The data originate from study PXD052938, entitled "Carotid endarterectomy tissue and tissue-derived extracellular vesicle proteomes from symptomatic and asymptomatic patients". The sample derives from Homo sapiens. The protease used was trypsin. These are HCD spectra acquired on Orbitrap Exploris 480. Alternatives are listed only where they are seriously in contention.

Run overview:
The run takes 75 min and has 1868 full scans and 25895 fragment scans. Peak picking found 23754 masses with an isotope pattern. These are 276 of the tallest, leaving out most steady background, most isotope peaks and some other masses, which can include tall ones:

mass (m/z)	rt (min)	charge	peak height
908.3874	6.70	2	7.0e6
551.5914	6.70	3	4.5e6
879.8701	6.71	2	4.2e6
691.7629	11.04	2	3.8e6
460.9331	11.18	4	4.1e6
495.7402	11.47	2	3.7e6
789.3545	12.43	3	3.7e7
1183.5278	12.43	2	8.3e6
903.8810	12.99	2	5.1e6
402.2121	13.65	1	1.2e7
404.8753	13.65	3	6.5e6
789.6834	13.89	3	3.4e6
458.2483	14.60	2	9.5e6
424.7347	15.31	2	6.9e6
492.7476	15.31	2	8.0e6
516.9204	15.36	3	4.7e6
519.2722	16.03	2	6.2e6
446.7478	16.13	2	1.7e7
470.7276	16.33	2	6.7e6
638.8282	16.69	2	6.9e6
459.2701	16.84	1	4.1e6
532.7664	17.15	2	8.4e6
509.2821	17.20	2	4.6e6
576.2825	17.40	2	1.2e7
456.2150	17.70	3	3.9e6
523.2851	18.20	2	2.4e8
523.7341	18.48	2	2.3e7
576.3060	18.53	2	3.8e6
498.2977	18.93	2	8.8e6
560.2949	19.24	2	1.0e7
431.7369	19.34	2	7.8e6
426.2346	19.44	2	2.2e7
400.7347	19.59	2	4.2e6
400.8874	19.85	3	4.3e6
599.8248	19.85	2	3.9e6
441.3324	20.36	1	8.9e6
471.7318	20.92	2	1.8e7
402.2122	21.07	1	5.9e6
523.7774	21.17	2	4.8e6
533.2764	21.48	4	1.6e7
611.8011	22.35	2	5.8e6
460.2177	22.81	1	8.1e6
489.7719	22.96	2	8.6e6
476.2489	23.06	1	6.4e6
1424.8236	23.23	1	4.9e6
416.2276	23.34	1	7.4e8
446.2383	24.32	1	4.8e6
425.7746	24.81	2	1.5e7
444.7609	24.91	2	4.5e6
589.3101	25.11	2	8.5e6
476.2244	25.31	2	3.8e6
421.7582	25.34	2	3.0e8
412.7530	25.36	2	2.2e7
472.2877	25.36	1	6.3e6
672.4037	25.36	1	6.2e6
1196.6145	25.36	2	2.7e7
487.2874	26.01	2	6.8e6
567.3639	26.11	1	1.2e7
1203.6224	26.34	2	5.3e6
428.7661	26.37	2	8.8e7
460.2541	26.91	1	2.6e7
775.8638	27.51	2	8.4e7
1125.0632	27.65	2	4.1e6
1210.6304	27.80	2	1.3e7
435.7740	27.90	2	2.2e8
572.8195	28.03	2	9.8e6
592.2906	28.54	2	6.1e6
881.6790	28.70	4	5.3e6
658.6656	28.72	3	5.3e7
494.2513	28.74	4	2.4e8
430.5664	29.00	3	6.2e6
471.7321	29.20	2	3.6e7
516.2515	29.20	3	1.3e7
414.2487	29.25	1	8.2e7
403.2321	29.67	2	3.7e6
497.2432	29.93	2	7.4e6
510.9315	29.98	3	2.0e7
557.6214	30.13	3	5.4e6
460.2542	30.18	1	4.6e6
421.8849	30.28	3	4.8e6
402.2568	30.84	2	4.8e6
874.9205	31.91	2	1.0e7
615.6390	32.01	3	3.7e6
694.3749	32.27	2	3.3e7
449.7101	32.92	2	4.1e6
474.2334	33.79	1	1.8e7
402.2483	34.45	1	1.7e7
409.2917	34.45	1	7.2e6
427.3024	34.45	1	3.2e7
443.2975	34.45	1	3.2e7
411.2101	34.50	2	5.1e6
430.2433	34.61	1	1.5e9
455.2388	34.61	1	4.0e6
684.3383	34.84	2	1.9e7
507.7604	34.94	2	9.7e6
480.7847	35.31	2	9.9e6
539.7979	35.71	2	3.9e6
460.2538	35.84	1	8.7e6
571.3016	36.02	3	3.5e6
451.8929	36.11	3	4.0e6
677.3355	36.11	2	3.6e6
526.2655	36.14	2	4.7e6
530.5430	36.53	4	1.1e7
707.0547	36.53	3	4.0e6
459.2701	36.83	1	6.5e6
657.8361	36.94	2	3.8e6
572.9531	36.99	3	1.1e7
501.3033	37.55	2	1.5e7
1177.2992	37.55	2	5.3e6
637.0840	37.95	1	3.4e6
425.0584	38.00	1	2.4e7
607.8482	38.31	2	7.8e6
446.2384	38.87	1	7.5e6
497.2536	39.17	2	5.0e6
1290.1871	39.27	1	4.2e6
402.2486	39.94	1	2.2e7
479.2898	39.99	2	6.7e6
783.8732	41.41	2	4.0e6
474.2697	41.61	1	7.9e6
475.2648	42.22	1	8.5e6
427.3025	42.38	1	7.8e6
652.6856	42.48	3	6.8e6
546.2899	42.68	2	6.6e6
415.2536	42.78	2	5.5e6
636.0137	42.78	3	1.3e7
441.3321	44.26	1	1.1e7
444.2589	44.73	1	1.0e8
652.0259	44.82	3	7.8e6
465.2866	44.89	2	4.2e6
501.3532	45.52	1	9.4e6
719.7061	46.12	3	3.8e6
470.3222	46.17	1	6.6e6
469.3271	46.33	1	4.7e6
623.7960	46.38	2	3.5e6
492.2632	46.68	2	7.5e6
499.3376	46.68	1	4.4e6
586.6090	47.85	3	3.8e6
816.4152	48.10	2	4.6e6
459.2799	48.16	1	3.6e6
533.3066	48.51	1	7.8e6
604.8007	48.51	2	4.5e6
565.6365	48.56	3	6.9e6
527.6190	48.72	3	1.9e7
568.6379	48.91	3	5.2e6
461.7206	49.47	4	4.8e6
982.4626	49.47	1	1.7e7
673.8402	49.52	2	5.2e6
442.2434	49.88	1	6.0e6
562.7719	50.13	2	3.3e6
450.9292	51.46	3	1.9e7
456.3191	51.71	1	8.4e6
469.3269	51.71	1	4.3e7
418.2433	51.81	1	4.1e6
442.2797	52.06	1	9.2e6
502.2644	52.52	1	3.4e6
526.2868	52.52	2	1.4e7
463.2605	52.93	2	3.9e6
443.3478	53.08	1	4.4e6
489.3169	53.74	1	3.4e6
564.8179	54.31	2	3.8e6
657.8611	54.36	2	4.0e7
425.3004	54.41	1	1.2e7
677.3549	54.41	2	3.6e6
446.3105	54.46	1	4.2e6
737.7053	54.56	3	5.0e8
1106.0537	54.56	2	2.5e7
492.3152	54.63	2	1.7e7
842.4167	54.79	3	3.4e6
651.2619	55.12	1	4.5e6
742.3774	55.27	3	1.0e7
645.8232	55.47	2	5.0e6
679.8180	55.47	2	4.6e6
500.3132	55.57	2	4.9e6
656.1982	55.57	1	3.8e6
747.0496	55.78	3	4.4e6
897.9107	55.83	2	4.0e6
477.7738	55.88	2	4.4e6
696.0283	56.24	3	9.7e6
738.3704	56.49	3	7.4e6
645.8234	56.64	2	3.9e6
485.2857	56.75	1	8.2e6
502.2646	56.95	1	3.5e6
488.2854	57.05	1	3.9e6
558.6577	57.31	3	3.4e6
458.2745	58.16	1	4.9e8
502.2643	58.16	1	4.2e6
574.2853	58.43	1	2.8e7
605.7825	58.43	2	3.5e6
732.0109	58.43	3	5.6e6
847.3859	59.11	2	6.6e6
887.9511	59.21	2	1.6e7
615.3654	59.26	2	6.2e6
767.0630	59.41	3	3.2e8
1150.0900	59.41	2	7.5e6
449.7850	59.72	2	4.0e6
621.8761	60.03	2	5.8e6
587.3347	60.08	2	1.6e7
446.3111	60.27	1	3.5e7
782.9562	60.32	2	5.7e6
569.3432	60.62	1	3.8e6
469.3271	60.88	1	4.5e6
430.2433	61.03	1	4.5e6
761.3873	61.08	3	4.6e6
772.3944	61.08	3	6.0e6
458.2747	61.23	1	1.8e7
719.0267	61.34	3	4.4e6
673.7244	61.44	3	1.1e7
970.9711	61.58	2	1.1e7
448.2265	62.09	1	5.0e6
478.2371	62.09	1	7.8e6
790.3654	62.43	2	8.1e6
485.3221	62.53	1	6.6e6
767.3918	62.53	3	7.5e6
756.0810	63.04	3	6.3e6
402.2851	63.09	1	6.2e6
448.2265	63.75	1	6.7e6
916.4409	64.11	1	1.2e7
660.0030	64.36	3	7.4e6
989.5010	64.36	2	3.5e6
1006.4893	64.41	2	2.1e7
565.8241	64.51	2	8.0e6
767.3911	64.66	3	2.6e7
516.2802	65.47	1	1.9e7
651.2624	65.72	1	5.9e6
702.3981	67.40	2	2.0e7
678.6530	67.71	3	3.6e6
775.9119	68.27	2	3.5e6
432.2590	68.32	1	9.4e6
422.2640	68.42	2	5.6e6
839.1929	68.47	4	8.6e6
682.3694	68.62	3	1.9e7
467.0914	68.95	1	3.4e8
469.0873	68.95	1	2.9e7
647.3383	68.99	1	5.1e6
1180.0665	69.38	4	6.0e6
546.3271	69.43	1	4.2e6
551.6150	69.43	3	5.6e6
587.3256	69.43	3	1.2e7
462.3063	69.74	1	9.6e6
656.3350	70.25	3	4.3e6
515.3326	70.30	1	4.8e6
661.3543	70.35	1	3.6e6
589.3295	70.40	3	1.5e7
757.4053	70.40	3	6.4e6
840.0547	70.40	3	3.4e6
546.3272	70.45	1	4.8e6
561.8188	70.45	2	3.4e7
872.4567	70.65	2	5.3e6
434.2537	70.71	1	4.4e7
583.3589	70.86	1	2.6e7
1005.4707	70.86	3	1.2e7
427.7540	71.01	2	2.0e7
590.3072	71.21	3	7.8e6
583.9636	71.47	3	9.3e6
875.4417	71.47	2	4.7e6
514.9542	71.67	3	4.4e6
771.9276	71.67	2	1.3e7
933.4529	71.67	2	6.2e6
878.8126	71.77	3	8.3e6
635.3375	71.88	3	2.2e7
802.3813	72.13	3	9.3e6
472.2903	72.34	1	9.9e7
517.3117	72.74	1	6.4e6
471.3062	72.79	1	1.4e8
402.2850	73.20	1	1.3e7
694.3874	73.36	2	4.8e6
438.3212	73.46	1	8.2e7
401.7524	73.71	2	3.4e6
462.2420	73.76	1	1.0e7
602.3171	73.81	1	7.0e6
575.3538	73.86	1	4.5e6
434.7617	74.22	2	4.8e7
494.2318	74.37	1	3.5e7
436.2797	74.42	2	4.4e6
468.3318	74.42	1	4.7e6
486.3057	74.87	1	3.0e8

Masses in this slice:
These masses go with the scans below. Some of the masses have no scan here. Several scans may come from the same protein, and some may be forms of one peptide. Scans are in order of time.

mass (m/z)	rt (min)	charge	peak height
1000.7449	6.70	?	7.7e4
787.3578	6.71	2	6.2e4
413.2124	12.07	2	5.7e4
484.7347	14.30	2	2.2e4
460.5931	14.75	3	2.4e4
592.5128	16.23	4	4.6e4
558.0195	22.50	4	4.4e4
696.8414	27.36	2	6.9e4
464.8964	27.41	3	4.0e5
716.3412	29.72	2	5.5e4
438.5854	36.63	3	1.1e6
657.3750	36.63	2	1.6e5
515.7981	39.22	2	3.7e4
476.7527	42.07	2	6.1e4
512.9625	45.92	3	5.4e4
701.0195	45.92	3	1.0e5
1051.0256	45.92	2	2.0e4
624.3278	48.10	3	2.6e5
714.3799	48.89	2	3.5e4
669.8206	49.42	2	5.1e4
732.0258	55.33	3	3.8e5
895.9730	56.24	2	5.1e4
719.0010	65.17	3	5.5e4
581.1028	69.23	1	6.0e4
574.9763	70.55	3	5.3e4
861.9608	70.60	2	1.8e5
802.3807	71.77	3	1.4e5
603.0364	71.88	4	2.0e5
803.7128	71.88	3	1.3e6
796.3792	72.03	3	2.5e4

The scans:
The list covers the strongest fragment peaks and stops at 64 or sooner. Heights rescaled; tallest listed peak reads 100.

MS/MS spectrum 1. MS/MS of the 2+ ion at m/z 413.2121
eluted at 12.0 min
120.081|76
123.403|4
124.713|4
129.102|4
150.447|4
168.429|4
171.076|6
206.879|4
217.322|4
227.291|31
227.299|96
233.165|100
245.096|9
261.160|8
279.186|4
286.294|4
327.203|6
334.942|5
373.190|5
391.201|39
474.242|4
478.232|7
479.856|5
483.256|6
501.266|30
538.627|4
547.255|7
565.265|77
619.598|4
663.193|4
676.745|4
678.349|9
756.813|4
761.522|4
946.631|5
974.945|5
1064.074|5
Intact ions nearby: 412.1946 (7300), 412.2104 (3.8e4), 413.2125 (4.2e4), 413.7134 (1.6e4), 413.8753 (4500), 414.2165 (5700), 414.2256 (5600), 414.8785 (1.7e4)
Potential peptides:
1. FISSPM[+15.9949]K - 0.60
2. FISSP[+15.9949]MK - 0.10
Interpreted peaks under the best match:
391.201 y(3)
478.232 y(4)
565.265 y(5)
678.349 y(6)
261.160 b(2)
129.102 y(1)-18
327.203 y(3)-64
373.190 y(3)-18
501.266 y(5)-64
547.255 y(5)-18
233.165 a(2)
245.096 int. PM[+15.9949]
120.081 Imm-F

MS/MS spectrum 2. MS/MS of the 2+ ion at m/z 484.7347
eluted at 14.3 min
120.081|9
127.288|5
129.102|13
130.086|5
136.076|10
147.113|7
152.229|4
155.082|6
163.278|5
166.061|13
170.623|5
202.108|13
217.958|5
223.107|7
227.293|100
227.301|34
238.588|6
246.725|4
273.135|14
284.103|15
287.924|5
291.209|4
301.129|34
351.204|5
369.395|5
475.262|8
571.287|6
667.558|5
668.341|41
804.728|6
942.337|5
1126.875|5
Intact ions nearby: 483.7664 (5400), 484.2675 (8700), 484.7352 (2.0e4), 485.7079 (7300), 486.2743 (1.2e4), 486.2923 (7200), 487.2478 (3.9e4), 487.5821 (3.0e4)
Potential peptides:
1. YHPGYFGK - 0.99
Interpreted peaks:
147.113 y(1)
351.204 y(3)
571.287 y(5)
668.341 y(6)
301.129 b(2)
129.102 y(1)-18
130.086 y(1)-17
273.135 a(2)
120.081 Imm-F
136.076 Imm-Y

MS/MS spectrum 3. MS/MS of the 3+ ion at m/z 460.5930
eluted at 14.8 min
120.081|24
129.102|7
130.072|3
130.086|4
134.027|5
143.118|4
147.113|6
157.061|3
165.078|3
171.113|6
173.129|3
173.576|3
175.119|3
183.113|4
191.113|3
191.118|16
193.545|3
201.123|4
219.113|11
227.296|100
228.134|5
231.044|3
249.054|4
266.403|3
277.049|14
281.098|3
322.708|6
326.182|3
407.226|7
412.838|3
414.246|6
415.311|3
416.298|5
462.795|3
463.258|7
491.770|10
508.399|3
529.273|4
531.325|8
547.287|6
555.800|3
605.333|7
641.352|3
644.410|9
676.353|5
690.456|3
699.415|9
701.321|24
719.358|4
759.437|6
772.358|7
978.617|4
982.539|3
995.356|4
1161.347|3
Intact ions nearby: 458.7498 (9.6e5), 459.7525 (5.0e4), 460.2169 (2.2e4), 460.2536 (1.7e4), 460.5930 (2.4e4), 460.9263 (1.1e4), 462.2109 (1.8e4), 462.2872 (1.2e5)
Potential peptides:
1. VAVQGPEPARVEK - 0.99
Interpreted peaks:
147.113 y(1)
531.325 y(4)
699.415 y(6)
463.258 y(8)^2
982.539 y(9)
491.770 y(9)^2
555.800 y(10)^2
605.333 y(11)^2
171.113 b(2)
129.102 y(1)-18
130.086 y(1)-17
547.287 y(10)-17^2
143.118 a(2)

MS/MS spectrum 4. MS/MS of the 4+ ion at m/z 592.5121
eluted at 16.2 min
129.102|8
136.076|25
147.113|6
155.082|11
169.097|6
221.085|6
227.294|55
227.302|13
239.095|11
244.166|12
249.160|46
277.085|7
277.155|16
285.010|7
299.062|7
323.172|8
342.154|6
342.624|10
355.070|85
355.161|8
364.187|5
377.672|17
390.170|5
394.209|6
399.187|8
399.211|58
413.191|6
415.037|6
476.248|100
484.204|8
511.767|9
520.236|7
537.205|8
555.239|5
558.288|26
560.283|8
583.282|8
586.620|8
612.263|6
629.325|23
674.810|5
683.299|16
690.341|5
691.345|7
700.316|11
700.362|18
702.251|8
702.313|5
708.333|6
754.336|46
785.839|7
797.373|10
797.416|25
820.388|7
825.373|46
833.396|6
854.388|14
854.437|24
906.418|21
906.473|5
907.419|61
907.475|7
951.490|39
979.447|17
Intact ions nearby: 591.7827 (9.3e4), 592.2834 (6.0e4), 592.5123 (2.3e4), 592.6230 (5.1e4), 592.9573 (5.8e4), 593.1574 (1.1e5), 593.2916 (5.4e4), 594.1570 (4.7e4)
Potential peptides:
1. HGESGSM[+15.9949]AVFHQTQGPSYSESK - 0.90
Interpreted peaks:
147.113 y(1)
700.316 y(6)
797.373 y(7)
399.187 y(7)^2
854.388 y(8)
674.810 y(12)^2
833.396 y(15)^2
702.251 b(7)
785.839 b(15)^2
129.102 y(1)-18
537.205 b(6)-18
342.624 b(7)-18^2
136.076 Imm-Y
Apparently also in the isolation window: APEQEQAAPGPAAGGEAPK, 3+, precursor 592.62. Ions: b(2) 169.097, y(2) 244.166, b(5) 555.239, y(6) 558.288, y(7) 629.325, b(6) 683.299, y(8) 700.362, b(7) 754.336, y(9) 797.416, b(8) 825.373, y(10) 854.437, y(11) 951.490, b(10) 979.447

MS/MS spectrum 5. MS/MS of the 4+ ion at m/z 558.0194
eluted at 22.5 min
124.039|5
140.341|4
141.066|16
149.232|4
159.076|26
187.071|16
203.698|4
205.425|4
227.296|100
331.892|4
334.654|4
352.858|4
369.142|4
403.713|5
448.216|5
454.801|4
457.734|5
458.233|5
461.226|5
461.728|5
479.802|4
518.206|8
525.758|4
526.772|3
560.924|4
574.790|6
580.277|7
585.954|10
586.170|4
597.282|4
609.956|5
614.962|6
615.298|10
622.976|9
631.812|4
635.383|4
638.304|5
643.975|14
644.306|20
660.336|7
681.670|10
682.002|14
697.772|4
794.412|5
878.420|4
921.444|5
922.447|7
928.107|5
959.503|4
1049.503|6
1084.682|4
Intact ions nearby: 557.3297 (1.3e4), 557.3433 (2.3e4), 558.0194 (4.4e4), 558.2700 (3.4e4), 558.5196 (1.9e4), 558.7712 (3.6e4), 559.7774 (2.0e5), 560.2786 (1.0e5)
Potential peptides:
1. GEISSHELNNVQDNEM[+15.9949]LRK - 0.99
Interpreted peaks:
403.713 y(6)^2
921.444 y(7)
461.226 y(7)^2
1049.503 y(8)
574.790 y(9)^2
631.812 y(10)^2
878.420 y(14)^2
585.954 y(14)^3
614.962 y(15)^3
643.975 y(16)^3
681.670 y(17)^3
187.071 b(2)
159.076 a(2)
461.728 y(7)^2+i
615.298 y(15)^3+i
644.306 y(16)^3+i
682.002 y(17)^3+i

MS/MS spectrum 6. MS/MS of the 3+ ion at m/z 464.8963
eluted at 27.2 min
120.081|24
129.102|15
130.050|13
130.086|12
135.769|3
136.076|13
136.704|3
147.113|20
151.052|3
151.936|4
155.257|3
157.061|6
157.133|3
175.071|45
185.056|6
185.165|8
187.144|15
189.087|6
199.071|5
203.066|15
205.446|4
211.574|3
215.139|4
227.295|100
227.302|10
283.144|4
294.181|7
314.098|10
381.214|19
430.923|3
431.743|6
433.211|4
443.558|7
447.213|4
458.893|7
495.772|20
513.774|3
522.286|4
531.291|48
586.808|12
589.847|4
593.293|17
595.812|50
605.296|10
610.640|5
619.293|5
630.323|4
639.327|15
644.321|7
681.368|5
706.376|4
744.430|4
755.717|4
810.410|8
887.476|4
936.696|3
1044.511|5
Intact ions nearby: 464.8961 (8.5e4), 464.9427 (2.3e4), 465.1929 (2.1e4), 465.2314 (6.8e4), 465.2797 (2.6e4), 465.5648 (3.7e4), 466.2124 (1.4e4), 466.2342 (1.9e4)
Potential peptides:
1. DSEAQRLPDSFK - 0.99
Interpreted peaks:
147.113 y(1)
294.181 y(2)
381.214 y(3)
593.293 y(5)
706.376 y(6)
431.743 y(7)^2
495.772 y(8)^2
531.291 y(9)^2
595.812 y(10)^2
639.327 y(11)^2
203.066 b(2)
129.102 y(1)-18
130.086 y(1)-17
522.286 y(9)-18^2
586.808 y(10)-18^2
630.323 y(11)-18^2
185.056 b(2)-18
314.098 b(3)-18
175.071 a(2)
458.893 prec-18^3
120.081 Imm-F

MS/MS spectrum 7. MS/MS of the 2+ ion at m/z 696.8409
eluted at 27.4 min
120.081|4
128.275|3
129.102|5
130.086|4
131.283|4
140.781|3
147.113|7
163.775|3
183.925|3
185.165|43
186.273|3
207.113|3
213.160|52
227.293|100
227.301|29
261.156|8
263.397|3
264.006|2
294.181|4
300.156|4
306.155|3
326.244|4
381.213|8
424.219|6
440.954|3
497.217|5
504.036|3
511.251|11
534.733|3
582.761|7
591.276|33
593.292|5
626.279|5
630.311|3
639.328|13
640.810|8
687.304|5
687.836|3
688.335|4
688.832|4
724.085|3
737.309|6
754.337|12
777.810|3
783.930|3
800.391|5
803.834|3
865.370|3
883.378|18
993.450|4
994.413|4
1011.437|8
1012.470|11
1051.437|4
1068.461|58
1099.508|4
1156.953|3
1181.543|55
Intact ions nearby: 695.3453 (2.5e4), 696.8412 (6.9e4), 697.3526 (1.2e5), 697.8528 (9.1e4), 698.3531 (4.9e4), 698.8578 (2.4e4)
Same neutral mass as scan 6, at another charge and at about the same time. The peaks in common include that scan's y(1), y(2), y(3), y(5) and y(11)^2.
Potential peptides:
1. DSEAQRLPDSFK - 0.90
Interpreted peaks:
147.113 y(1)
294.181 y(2)
381.213 y(3)
593.292 y(5)
639.328 y(11)^2
687.304 b(6)
800.391 b(7)
1012.470 b(9)
1099.508 b(10)
129.102 y(1)-18
130.086 y(1)-17
687.836 prec-18^2
120.081 Imm-F
688.335 prec-18^2+i
688.832 prec-18^2+2i
Apparently also in the isolation window: IVLGQEQDSYGGK, 2+, precursor 697.35. Ions: b(2) 213.160, y(3) 261.156, b(3) 326.244, y(4) 424.219, y(5) 511.251, y(6) 626.279, y(7) 754.337, y(8) 883.378, y(9) 1011.437, y(10) 1068.461, y(11) 1181.543

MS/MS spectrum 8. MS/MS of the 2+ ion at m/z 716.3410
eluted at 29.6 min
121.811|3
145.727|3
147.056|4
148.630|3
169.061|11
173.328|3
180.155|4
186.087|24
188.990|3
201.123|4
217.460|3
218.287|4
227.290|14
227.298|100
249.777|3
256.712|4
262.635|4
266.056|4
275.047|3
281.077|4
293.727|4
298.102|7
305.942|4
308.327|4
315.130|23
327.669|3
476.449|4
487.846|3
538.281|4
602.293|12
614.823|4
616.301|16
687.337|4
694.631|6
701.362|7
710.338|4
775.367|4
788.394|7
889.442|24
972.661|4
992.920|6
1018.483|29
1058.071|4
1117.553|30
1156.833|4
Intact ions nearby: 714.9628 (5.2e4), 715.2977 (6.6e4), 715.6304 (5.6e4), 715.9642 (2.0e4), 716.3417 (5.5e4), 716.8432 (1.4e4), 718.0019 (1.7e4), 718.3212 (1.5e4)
Potential peptides:
1. GQEVETSVTYYR - 0.99
Interpreted peaks:
602.293 y(4)
701.362 y(5)
788.394 y(6)
889.442 y(7)
1018.483 y(8)
1117.553 y(9)
186.087 b(2)
315.130 b(3)
169.061 b(2)-17
298.102 b(3)-17
201.123 int. VT

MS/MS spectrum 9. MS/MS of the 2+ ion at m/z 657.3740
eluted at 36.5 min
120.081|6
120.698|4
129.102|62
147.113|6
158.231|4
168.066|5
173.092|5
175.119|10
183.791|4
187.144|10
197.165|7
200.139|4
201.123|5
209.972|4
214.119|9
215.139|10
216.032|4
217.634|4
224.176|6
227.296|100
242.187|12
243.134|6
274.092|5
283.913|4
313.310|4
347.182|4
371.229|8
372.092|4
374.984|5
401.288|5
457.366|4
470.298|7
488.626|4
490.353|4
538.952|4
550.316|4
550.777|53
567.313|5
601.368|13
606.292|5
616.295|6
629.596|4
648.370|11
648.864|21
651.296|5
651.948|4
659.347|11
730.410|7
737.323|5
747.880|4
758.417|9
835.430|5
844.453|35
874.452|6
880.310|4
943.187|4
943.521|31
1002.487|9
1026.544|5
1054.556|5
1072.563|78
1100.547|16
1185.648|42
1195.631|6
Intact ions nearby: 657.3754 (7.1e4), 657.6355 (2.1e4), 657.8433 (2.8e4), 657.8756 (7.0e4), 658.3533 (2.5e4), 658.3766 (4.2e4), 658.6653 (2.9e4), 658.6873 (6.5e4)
Potential peptides:
1. KLEVNEAELLR - 0.99
Interpreted peaks:
175.119 y(1)
401.288 y(3)
601.368 y(5)
730.410 y(6)
844.453 y(7)
943.521 y(8)
1072.563 y(9)
1185.648 y(10)
242.187 b(2)
371.229 b(3)
470.298 b(4)
1026.544 b(9)
1054.556 y(9)-18
224.176 b(2)-18
567.313 b(5)-17
648.370 prec-18^2
648.864 prec-17^2

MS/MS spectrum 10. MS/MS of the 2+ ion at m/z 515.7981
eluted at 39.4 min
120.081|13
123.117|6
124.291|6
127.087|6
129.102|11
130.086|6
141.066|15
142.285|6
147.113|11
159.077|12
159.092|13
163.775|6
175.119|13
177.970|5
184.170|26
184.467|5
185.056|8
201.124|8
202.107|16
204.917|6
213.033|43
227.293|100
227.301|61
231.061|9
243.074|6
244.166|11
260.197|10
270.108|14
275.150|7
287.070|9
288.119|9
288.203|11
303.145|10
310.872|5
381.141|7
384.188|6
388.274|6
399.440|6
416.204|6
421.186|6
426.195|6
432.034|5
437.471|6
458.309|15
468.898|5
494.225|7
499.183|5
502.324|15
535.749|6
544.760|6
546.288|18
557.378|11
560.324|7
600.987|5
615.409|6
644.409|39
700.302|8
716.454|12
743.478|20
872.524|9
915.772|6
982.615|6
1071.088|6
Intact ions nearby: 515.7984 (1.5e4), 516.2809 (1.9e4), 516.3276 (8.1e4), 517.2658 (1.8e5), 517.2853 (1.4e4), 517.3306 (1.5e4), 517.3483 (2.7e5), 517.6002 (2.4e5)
Potential peptides:
1. GTEVSVGLLR - 0.99
Interpreted peaks:
175.119 y(1)
288.203 y(2)
458.309 y(4)
557.378 y(5)
644.409 y(6)
743.478 y(7)
872.524 y(8)
159.077 b(2)
288.119 b(3)
141.066 b(2)-18
270.108 b(3)-18

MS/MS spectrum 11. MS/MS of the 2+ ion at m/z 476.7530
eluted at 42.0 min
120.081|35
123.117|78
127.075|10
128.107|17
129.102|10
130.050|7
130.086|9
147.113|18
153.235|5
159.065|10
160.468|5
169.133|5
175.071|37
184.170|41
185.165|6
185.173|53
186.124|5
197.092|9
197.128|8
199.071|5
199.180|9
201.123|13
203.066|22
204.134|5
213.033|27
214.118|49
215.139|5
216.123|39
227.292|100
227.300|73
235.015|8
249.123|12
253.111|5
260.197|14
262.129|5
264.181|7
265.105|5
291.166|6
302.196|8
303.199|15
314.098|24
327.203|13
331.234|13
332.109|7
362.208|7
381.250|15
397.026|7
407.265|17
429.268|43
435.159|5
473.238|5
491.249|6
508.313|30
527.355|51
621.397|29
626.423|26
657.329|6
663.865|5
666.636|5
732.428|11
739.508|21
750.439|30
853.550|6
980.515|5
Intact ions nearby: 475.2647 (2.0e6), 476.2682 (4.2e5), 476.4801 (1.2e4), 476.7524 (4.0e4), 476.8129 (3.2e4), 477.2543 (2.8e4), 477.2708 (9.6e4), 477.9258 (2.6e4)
Potential peptides:
1. DSEITFIK - 0.99
Interpreted peaks:
147.113 y(1)
260.197 y(2)
407.265 y(3)
508.313 y(4)
621.397 y(5)
750.439 y(6)
203.066 b(2)
332.109 b(3)
129.102 y(1)-18
130.086 y(1)-17
302.196 y(5)-18^2
732.428 y(6)-18
314.098 b(3)-18
175.071 a(2)
362.208 int. ITF
491.249 int. EITF
120.081 Imm-F
Apparently also in the isolation window: VNIVPVIAK, 2+, precursor 476.81. Ions: b(2) 214.118, b(3) 327.203, y(3) 331.234, y(5) 527.355, y(6) 626.423, y(7) 739.508, y(8) 853.550

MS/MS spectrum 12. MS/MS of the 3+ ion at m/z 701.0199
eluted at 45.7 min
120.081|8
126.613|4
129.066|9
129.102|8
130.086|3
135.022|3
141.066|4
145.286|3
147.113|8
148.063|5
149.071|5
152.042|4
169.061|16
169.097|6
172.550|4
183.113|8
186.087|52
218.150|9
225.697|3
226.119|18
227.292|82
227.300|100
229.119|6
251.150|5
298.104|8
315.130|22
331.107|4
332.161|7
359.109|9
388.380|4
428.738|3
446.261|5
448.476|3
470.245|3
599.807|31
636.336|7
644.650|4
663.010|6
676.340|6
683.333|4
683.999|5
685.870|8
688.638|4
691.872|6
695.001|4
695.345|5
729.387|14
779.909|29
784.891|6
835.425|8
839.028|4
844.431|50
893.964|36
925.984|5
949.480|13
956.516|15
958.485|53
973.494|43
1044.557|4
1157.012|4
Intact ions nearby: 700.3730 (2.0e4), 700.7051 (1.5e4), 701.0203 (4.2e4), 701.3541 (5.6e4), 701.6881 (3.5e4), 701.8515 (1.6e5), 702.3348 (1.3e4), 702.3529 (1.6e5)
Potential peptides:
1. GQEVETSVTYYRLEEVAK - 0.99
Interpreted peaks:
147.113 y(1)
218.150 y(2)
446.261 y(4)
636.336 y(10)^2
685.870 y(11)^2
729.387 y(12)^2
779.909 y(13)^2
844.431 y(14)^2
893.964 y(15)^2
958.485 y(16)^2
186.087 b(2)
315.130 b(3)
129.102 y(1)-18
130.086 y(1)-17
835.425 y(14)-18^2
949.480 y(16)-18^2
169.061 b(2)-17
298.104 b(3)-17
695.345 prec-17^3
229.119 int. EV

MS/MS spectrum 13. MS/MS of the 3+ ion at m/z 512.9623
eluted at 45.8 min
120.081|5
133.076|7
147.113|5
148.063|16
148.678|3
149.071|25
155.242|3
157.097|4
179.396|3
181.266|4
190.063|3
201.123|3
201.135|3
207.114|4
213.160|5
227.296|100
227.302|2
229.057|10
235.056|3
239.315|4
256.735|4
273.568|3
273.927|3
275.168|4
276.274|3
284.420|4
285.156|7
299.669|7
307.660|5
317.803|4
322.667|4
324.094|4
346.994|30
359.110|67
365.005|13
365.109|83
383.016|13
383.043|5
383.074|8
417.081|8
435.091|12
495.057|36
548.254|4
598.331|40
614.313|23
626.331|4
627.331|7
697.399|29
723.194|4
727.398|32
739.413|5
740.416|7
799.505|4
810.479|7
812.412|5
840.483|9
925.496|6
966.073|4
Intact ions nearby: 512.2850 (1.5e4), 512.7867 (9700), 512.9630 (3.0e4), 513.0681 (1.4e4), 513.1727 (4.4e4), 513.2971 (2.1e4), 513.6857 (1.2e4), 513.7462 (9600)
Potential peptides:
1. K[+58.0055]GLEQLLVGGSHLK - 0.40
Interpreted peaks:
147.113 y(1)
598.331 y(6)
299.669 y(6)^2
697.399 y(7)
810.479 y(8)
614.313 b(5)
307.660 b(5)^2
727.398 b(6)
840.483 b(7)

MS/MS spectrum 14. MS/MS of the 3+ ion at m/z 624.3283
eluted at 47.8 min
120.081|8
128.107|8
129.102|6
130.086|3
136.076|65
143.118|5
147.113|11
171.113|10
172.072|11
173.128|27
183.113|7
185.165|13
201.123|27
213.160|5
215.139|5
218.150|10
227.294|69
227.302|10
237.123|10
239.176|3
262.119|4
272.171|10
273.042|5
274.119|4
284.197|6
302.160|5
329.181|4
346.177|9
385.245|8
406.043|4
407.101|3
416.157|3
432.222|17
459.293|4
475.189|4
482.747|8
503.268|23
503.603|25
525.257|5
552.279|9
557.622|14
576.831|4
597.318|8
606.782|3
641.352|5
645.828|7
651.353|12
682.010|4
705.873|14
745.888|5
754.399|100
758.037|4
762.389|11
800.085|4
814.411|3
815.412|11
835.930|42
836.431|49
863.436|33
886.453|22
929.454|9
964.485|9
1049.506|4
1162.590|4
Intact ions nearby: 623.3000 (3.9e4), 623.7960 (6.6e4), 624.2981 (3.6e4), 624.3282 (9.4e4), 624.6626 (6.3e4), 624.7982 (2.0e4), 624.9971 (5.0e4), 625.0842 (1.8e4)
Potential peptides:
1. VTYPEENRIFYLQAK - 0.99
Interpreted peaks:
147.113 y(1)
218.150 y(2)
459.293 y(4)
576.831 y(9)^2
641.352 y(10)^2
705.873 y(11)^2
754.399 y(12)^2
503.268 y(12)^3
835.930 y(13)^2
557.622 y(13)^3
886.453 y(14)^2
201.123 b(2)
129.102 y(1)-18
130.086 y(1)-17
329.181 y(3)-17
745.888 y(12)-17^2
183.113 b(2)-18
346.177 b(3)-18
173.128 a(2)
552.279 int. FYLQ
120.081 Imm-F
136.076 Imm-Y
503.603 y(12)^3+i
836.431 y(13)^2+i

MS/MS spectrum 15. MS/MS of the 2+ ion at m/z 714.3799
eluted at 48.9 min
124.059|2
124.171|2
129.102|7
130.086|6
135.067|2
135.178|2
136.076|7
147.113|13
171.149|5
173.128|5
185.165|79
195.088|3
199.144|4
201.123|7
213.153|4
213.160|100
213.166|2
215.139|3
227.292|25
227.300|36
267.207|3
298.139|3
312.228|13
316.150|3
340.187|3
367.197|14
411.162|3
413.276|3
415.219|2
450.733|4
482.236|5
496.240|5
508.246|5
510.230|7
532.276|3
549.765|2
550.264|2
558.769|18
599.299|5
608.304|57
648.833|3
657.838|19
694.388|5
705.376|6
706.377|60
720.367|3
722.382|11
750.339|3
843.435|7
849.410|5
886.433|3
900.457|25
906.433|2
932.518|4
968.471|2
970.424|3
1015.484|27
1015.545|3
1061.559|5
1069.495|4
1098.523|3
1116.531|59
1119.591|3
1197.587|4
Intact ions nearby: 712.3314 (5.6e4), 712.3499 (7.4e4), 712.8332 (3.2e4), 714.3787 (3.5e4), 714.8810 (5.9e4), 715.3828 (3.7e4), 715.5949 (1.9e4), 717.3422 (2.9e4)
Potential peptides:
1. IVVTDGHPLEGYK - 0.99
Interpreted peaks:
147.113 y(1)
367.197 y(3)
496.240 y(4)
706.377 y(6)
843.435 y(7)
900.457 y(8)
450.733 y(8)^2
1015.484 y(9)
508.246 y(9)^2
1116.531 y(10)
558.769 y(10)^2
608.304 y(11)^2
657.838 y(12)^2
213.160 b(2)
312.228 b(3)
413.276 b(4)
722.382 b(7)
932.518 b(9)
1061.559 b(10)
129.102 y(1)-18
130.086 y(1)-17
1098.523 y(10)-18
549.765 y(10)-18^2
1197.587 y(11)-18
599.299 y(11)-18^2
648.833 y(12)-18^2
185.165 a(2)
694.388 a(7)
705.376 prec-18^2
171.149 int. VV-28
173.128 int. VT-28
195.088 int. GH
199.144 int. VV
201.123 int. VT
298.139 int. VTD-18
316.150 int. VTD
340.187 int. PLE
411.162 int. TDGH
415.219 int. VVTD
136.076 Imm-Y
550.264 y(10)-18^2+i

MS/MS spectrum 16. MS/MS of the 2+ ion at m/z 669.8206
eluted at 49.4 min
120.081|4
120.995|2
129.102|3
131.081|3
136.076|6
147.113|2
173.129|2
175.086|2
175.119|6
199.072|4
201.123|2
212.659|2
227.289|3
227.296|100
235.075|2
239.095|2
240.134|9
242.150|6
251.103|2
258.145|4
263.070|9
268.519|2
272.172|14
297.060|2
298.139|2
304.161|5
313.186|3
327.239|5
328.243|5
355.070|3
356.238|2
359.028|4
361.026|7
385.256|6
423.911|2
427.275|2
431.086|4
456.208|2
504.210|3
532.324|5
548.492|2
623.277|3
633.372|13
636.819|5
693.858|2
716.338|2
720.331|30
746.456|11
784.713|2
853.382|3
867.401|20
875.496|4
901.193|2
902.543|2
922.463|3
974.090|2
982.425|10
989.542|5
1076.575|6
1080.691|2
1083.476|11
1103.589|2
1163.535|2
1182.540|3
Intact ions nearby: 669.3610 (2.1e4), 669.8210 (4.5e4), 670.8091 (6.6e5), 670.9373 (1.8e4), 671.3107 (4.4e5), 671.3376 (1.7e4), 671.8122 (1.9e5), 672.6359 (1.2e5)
Potential peptides:
1. M[+15.9949]DSNELTFIPR - 0.99
Interpreted peaks:
175.119 y(1)
272.172 y(2)
385.256 y(3)
532.324 y(4)
633.372 y(5)
746.456 y(6)
875.496 y(7)
989.542 y(8)
1076.575 y(9)
263.070 b(2)
199.072 b(2)-64
235.075 a(2)
120.081 Imm-F
Apparently also in the isolation window: GTVTDFPGFDER, 2+, precursor 670.81. Ions: b(3) 258.145, y(2) 304.161, y(5) 623.277, y(6) 720.331, y(7) 867.401, y(8) 982.425, y(9) 1083.476, y(10) 1182.540

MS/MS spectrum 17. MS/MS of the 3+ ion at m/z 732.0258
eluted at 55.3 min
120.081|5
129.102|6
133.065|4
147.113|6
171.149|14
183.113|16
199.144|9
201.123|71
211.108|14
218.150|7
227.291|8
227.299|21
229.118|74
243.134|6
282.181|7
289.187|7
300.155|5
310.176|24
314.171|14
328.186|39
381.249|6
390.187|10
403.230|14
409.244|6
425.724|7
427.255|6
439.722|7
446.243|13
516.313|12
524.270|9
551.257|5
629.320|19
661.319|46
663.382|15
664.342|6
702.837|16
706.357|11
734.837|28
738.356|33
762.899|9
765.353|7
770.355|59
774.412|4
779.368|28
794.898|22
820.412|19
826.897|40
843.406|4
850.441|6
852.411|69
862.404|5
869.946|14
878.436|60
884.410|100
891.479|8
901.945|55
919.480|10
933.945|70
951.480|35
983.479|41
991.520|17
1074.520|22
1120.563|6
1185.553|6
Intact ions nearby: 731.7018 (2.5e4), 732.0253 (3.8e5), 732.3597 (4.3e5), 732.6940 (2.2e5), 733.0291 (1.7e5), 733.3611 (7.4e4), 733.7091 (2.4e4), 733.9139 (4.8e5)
Potential peptides:
1. EVVVDLAM[+15.9949]PM[+15.9949]ADGREFNLR - 0.90
Interpreted peaks:
891.479 y(7)
446.243 y(7)^2
661.319 y(11)^2
734.837 y(12)^2
770.355 y(13)^2
826.897 y(14)^2
884.410 y(15)^2
933.945 y(16)^2
983.479 y(17)^2
229.118 b(2)
328.186 b(3)
427.255 b(4)
629.320 y(11)-64^2
702.837 y(12)-64^2
738.356 y(13)-64^2
794.898 y(14)-64^2
852.411 y(15)-64^2
901.945 y(16)-64^2
951.480 y(17)-64^2
211.108 b(2)-18
310.176 b(3)-18
409.244 b(4)-18
524.270 b(5)-18
201.123 a(2)
171.149 int. VV-28
199.144 int. VV
300.155 int. DLA
314.171 int. VVD
120.081 Imm-F

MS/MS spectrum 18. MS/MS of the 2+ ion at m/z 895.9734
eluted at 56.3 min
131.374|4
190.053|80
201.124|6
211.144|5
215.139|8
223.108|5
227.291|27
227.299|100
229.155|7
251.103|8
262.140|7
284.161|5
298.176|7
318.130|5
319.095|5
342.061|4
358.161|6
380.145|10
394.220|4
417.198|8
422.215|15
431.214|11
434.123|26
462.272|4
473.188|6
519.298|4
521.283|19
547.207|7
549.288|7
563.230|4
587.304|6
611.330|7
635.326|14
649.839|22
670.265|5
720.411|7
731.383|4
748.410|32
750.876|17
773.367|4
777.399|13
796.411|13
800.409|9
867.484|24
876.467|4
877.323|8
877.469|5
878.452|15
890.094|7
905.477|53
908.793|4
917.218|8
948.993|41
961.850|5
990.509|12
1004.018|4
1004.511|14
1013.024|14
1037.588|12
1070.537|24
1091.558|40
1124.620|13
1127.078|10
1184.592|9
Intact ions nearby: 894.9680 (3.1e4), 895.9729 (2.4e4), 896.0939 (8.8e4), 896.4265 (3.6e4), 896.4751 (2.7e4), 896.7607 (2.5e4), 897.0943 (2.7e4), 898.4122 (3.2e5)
Potential peptides:
1. ISTEVGITNVDLSTVDK - 0.90
Interpreted peaks:
262.140 y(2)
549.288 y(5)
777.399 y(7)
876.467 y(8)
990.509 y(9)
1091.558 y(10)
201.124 b(2)
431.214 b(4)
587.304 b(6)
284.161 b(3)-18

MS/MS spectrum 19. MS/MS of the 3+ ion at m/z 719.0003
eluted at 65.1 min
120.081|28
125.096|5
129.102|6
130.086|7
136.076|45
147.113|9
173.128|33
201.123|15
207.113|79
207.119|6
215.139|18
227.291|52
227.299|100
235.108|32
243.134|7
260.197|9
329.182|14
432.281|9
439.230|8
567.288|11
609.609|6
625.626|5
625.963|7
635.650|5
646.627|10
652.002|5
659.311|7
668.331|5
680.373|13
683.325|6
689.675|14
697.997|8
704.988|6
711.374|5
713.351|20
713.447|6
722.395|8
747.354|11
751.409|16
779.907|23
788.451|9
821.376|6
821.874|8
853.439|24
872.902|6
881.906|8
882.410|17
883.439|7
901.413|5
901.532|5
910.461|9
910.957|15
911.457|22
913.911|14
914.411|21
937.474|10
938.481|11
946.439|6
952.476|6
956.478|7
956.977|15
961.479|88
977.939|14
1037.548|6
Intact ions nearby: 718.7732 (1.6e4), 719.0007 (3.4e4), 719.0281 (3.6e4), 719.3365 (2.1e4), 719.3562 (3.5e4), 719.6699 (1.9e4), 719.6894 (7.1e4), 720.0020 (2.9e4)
Potential peptides:
1. SLQWM[+15.9949]AGGTFTGEALQYTR + a sodium ion in place of a proton (+21.982 Da) (site open) - 0.35
Interpreted peaks:
439.230 y(3)
567.288 y(4)
680.373 y(5)
751.409 y(6)
683.325 y(12)^2
747.354 y(14)^2
913.911 y(16)^2
609.609 y(16)^3
977.939 y(17)^2
201.123 b(2)
329.182 b(3)
881.906 y(16)-64^2
173.128 a(2)
120.081 Imm-F
136.076 Imm-Y
914.411 y(16)^2+i

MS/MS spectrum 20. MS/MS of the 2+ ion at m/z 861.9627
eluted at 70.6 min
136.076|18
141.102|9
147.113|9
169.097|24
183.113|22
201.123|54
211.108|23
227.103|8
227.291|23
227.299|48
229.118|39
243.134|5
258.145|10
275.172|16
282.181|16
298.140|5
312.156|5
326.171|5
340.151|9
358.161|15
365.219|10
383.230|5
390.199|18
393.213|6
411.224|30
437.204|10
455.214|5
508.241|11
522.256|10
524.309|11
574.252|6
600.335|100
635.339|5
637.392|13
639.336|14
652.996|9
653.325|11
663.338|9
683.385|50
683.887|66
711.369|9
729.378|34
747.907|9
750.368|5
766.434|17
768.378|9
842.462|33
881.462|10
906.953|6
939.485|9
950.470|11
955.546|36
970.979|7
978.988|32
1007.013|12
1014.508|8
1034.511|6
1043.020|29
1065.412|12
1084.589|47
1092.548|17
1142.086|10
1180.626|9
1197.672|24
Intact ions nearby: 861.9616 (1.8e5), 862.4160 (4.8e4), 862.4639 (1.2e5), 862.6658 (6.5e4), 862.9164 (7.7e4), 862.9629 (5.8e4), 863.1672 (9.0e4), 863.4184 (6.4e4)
Potential peptides:
1. EVEPALELLEPIDQK - 0.99
Interpreted peaks:
147.113 y(1)
275.172 y(2)
390.199 y(3)
600.335 y(5)
729.378 y(6)
842.462 y(7)
955.546 y(8)
1084.589 y(9)
1197.672 y(10)
683.385 y(12)^2
747.907 y(13)^2
229.118 b(2)
358.161 b(3)
455.214 b(4)
639.336 b(6)
768.378 b(7)
881.462 b(8)
258.145 y(2)-17
711.369 y(6)-18
211.108 b(2)-18
340.151 b(3)-18
437.204 b(4)-18
508.241 b(5)-18
750.368 b(7)-18
201.123 a(2)
141.102 int. PA-28
169.097 int. PA
227.103 int. EP
243.134 int. LE
282.181 int. PAL
298.140 int. EPA
326.171 int. VEP
411.224 int. EPAL
524.309 int. PALEL
637.392 int. PALELL
683.887 y(12)^2+i
Apparently also in the isolation window: DLNQDSYNDVVVGAPLEDNHAGAIYIFHGFR, 4+, precursor 862.42. Ions: y(5) 663.338, y(7) 939.485, b(9) 1065.412, y(10) 1180.626

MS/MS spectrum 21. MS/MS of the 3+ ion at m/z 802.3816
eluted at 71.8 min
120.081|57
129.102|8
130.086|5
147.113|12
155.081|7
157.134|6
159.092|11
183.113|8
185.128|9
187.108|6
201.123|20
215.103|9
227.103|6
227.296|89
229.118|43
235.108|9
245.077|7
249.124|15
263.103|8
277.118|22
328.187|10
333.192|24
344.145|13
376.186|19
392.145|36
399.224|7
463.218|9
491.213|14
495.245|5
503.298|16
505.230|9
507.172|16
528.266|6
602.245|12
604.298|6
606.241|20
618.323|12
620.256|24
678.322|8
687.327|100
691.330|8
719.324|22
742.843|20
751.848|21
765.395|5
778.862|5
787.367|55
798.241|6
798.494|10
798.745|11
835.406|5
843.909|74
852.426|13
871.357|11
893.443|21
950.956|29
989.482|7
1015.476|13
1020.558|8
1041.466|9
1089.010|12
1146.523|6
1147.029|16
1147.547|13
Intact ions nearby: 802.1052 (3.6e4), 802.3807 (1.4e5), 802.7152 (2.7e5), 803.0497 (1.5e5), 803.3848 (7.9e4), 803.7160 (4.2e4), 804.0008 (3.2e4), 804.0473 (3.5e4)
Potential peptides:
1. IDFEDVIAEPEGTHSFDGIWK - 0.99
Interpreted peaks:
147.113 y(1)
333.192 y(2)
503.298 y(4)
618.323 y(5)
765.395 y(6)
852.426 y(7)
989.482 y(8)
495.245 y(8)^2
1147.547 y(10)
687.327 y(12)^2
751.848 y(13)^2
787.367 y(14)^2
843.909 y(15)^2
893.443 y(16)^2
950.956 y(17)^2
1015.476 y(18)^2
1089.010 y(19)^2
1146.523 y(20)^2
229.118 b(2)
376.186 b(3)
505.230 b(4)
620.256 b(5)
719.324 b(6)
129.102 y(1)-18
130.086 y(1)-17
678.322 y(12)-18^2
742.843 y(13)-18^2
602.245 b(5)-18
201.123 a(2)
691.330 a(6)
157.134 int. IA-28
185.128 int. IA
187.108 int. DV-28
215.103 int. DV
227.103 int. EP
235.108 int. SF
245.077 int. ED
249.124 int. FE-28
263.103 int. DF
277.118 int. FE
328.187 int. DVI
344.145 int. EDV
392.145 int. DFE
399.224 int. DVIA
491.213 int. FEDV
507.172 int. DFED
120.081 Imm-F
159.092 Imm-W

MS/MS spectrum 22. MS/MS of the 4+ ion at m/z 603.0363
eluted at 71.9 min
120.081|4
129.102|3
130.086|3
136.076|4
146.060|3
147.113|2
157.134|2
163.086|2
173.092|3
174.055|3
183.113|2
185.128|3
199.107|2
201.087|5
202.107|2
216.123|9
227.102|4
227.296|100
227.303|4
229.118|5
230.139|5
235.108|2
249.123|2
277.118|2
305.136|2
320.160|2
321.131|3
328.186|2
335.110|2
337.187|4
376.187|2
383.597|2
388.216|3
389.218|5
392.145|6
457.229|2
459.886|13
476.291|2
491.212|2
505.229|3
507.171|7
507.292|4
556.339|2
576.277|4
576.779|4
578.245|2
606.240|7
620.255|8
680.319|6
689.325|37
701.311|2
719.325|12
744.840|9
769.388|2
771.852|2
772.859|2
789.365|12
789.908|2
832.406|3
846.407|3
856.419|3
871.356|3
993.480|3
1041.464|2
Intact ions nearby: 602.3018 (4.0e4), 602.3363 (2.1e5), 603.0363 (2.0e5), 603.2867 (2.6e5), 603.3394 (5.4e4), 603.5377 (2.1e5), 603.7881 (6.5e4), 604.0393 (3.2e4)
Relative to scan 21, the neutral mass is about 3.99 Da heavier. Recurring here: that scan's b(2), b(3), b(4), b(5), b(6) and y(1). Moved by the same mass: scan 21's y(2) to 337.187, y(4) to 507.292, y(6) to 769.388, y(7) to 856.419, y(8) to 993.480.
Potential peptides:
1. IDFEDVIAEPEGTHSFDGIW[+3.9949]K - 0.90
Interpreted peaks:
147.113 y(1)
337.187 y(2)
507.292 y(4)
769.388 y(6)
856.419 y(7)
993.480 y(8)
576.277 y(10)^2
689.325 y(12)^2
459.886 y(12)^3
789.365 y(14)^2
229.118 b(2)
376.187 b(3)
505.229 b(4)
620.255 b(5)
719.325 b(6)
832.406 b(7)
129.102 y(1)-18
130.086 y(1)-17
320.160 y(2)-17
680.319 y(12)-18^2
744.840 y(13)-18^2
701.311 b(6)-18
328.186 int. DVI
392.145 int. DFE
457.229 int. EDVI
491.212 int. FEDV
507.171 int. DFED
120.081 Imm-F
576.779 y(10)^2+i

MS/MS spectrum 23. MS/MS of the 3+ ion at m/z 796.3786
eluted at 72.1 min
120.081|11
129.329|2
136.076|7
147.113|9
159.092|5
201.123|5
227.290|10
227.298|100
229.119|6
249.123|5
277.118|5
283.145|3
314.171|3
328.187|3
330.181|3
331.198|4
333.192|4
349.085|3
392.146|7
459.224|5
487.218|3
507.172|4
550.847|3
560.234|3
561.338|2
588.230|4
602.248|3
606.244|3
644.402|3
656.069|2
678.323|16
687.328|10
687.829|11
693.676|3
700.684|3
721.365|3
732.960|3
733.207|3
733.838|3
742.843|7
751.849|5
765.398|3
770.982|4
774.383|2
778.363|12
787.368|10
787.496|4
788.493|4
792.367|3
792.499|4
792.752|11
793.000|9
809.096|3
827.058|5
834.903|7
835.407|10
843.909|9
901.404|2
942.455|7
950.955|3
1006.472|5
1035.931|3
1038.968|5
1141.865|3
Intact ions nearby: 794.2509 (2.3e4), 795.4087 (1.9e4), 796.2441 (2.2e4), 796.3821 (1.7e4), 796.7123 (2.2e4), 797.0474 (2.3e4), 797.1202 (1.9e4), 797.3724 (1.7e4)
Against scan 21, this peptide measures about 18.01 Da lighter. Recurring here: that scan's y(1), y(2), y(6), y(12)^2, y(13)^2, y(14)^2, y(15)^2 and y(17)^2. Shifted by that mass, divided by the ion's charge: scan 21's b(4) to 487.218, b(5) to 602.248, y(18)^2 to 1006.472.
Potential peptides:
1. IDFE[-18.0106]DVIAEPEGTHSFDGIWK - 0.50
2. IDFEDVIAEPEGT[-18.0106]HSFDGIWK - 0.10
3. IDFEDVIAEPEGTHS[-18.0106]FDGIWK - 0.10
4. IDFEDVIAEPE[-18.0106]GTHSFDGIWK - 0.05
Interpreted peaks under the best match:
147.113 y(1)
333.192 y(2)
765.398 y(6)
687.328 y(12)^2
751.849 y(13)^2
787.368 y(14)^2
843.909 y(15)^2
950.955 y(17)^2
1006.472 y(18)^2
229.119 b(2)
487.218 b(4)
602.248 b(5)
678.323 y(12)-18^2
742.843 y(13)-18^2
778.363 y(14)-18^2
834.903 y(15)-18^2
201.123 a(2)
459.224 a(4)
314.171 int. IAE
328.187 int. DVI
120.081 Imm-F
159.092 Imm-W
687.829 y(12)^2+i
835.407 y(15)-18^2+i

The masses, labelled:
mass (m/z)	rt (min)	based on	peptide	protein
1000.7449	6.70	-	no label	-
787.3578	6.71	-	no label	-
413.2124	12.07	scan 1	FISSPM[+15.9949]K (uncertain)	IGF2R, if the peptide is right
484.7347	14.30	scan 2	YHPGYFGK	RPL27A
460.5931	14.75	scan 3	VAVQGPEPARVEK	TMEM165
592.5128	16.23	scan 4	HGESGSM[+15.9949]AVFHQTQGPSYSESK	PVR
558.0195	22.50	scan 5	GEISSHELNNVQDNEM[+15.9949]LRK	SLC9A6
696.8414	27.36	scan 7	DSEAQRLPDSFK	STOM
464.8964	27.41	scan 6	DSEAQRLPDSFK	STOM
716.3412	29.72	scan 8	GQEVETSVTYYR	CYB5B
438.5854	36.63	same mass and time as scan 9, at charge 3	KLEVNEAELLR	CAVIN1
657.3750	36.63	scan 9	KLEVNEAELLR	CAVIN1
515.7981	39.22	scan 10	GTEVSVGLLR	ITGA10
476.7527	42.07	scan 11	DSEITFIK	C5
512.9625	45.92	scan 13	K[+58.0055]GLEQLLVGGSHLK (only a guess)	COL6A1, if the peptide is right
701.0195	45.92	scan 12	GQEVETSVTYYRLEEVAK	CYB5B
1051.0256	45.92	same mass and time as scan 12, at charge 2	GQEVETSVTYYRLEEVAK	CYB5B
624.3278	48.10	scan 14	VTYPEENRIFYLQAK	SLC14A1
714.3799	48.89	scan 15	IVVTDGHPLEGYK	COL6A1
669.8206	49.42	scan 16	M[+15.9949]DSNELTFIPR	ISLR
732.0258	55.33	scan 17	EVVVDLAM[+15.9949]PM[+15.9949]ADGREFNLR	PTGIS
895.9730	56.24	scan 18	ISTEVGITNVDLSTVDK	RPN2
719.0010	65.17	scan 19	SLQWM[+15.9949]AGGTFTGEALQYTR + a sodium ion in place of a proton (+21.982 Da) (site open) (only a guess)	COL6A1, if the peptide is right
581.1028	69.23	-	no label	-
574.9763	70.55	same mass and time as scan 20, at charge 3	EVEPALELLEPIDQK	GDI1
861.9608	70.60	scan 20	EVEPALELLEPIDQK	GDI1
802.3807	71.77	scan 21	IDFEDVIAEPEGTHSFDGIWK	CAV1
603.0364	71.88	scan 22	IDFEDVIAEPEGTHSFDGIW[+3.9949]K	CAV1
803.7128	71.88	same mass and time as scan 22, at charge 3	IDFEDVIAEPEGTHSFDGIW[+3.9949]K	CAV1
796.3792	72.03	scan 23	IDFE[-18.0106]DVIAEPEGTHSFDGIWK (uncertain)	CAV1, if the peptide is right

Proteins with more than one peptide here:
- Scans 8 and 12: 2 peptides of Cytochrome b5 type B (CYB5B, O43169). These scans cover residues 17-34 of its 150 residues.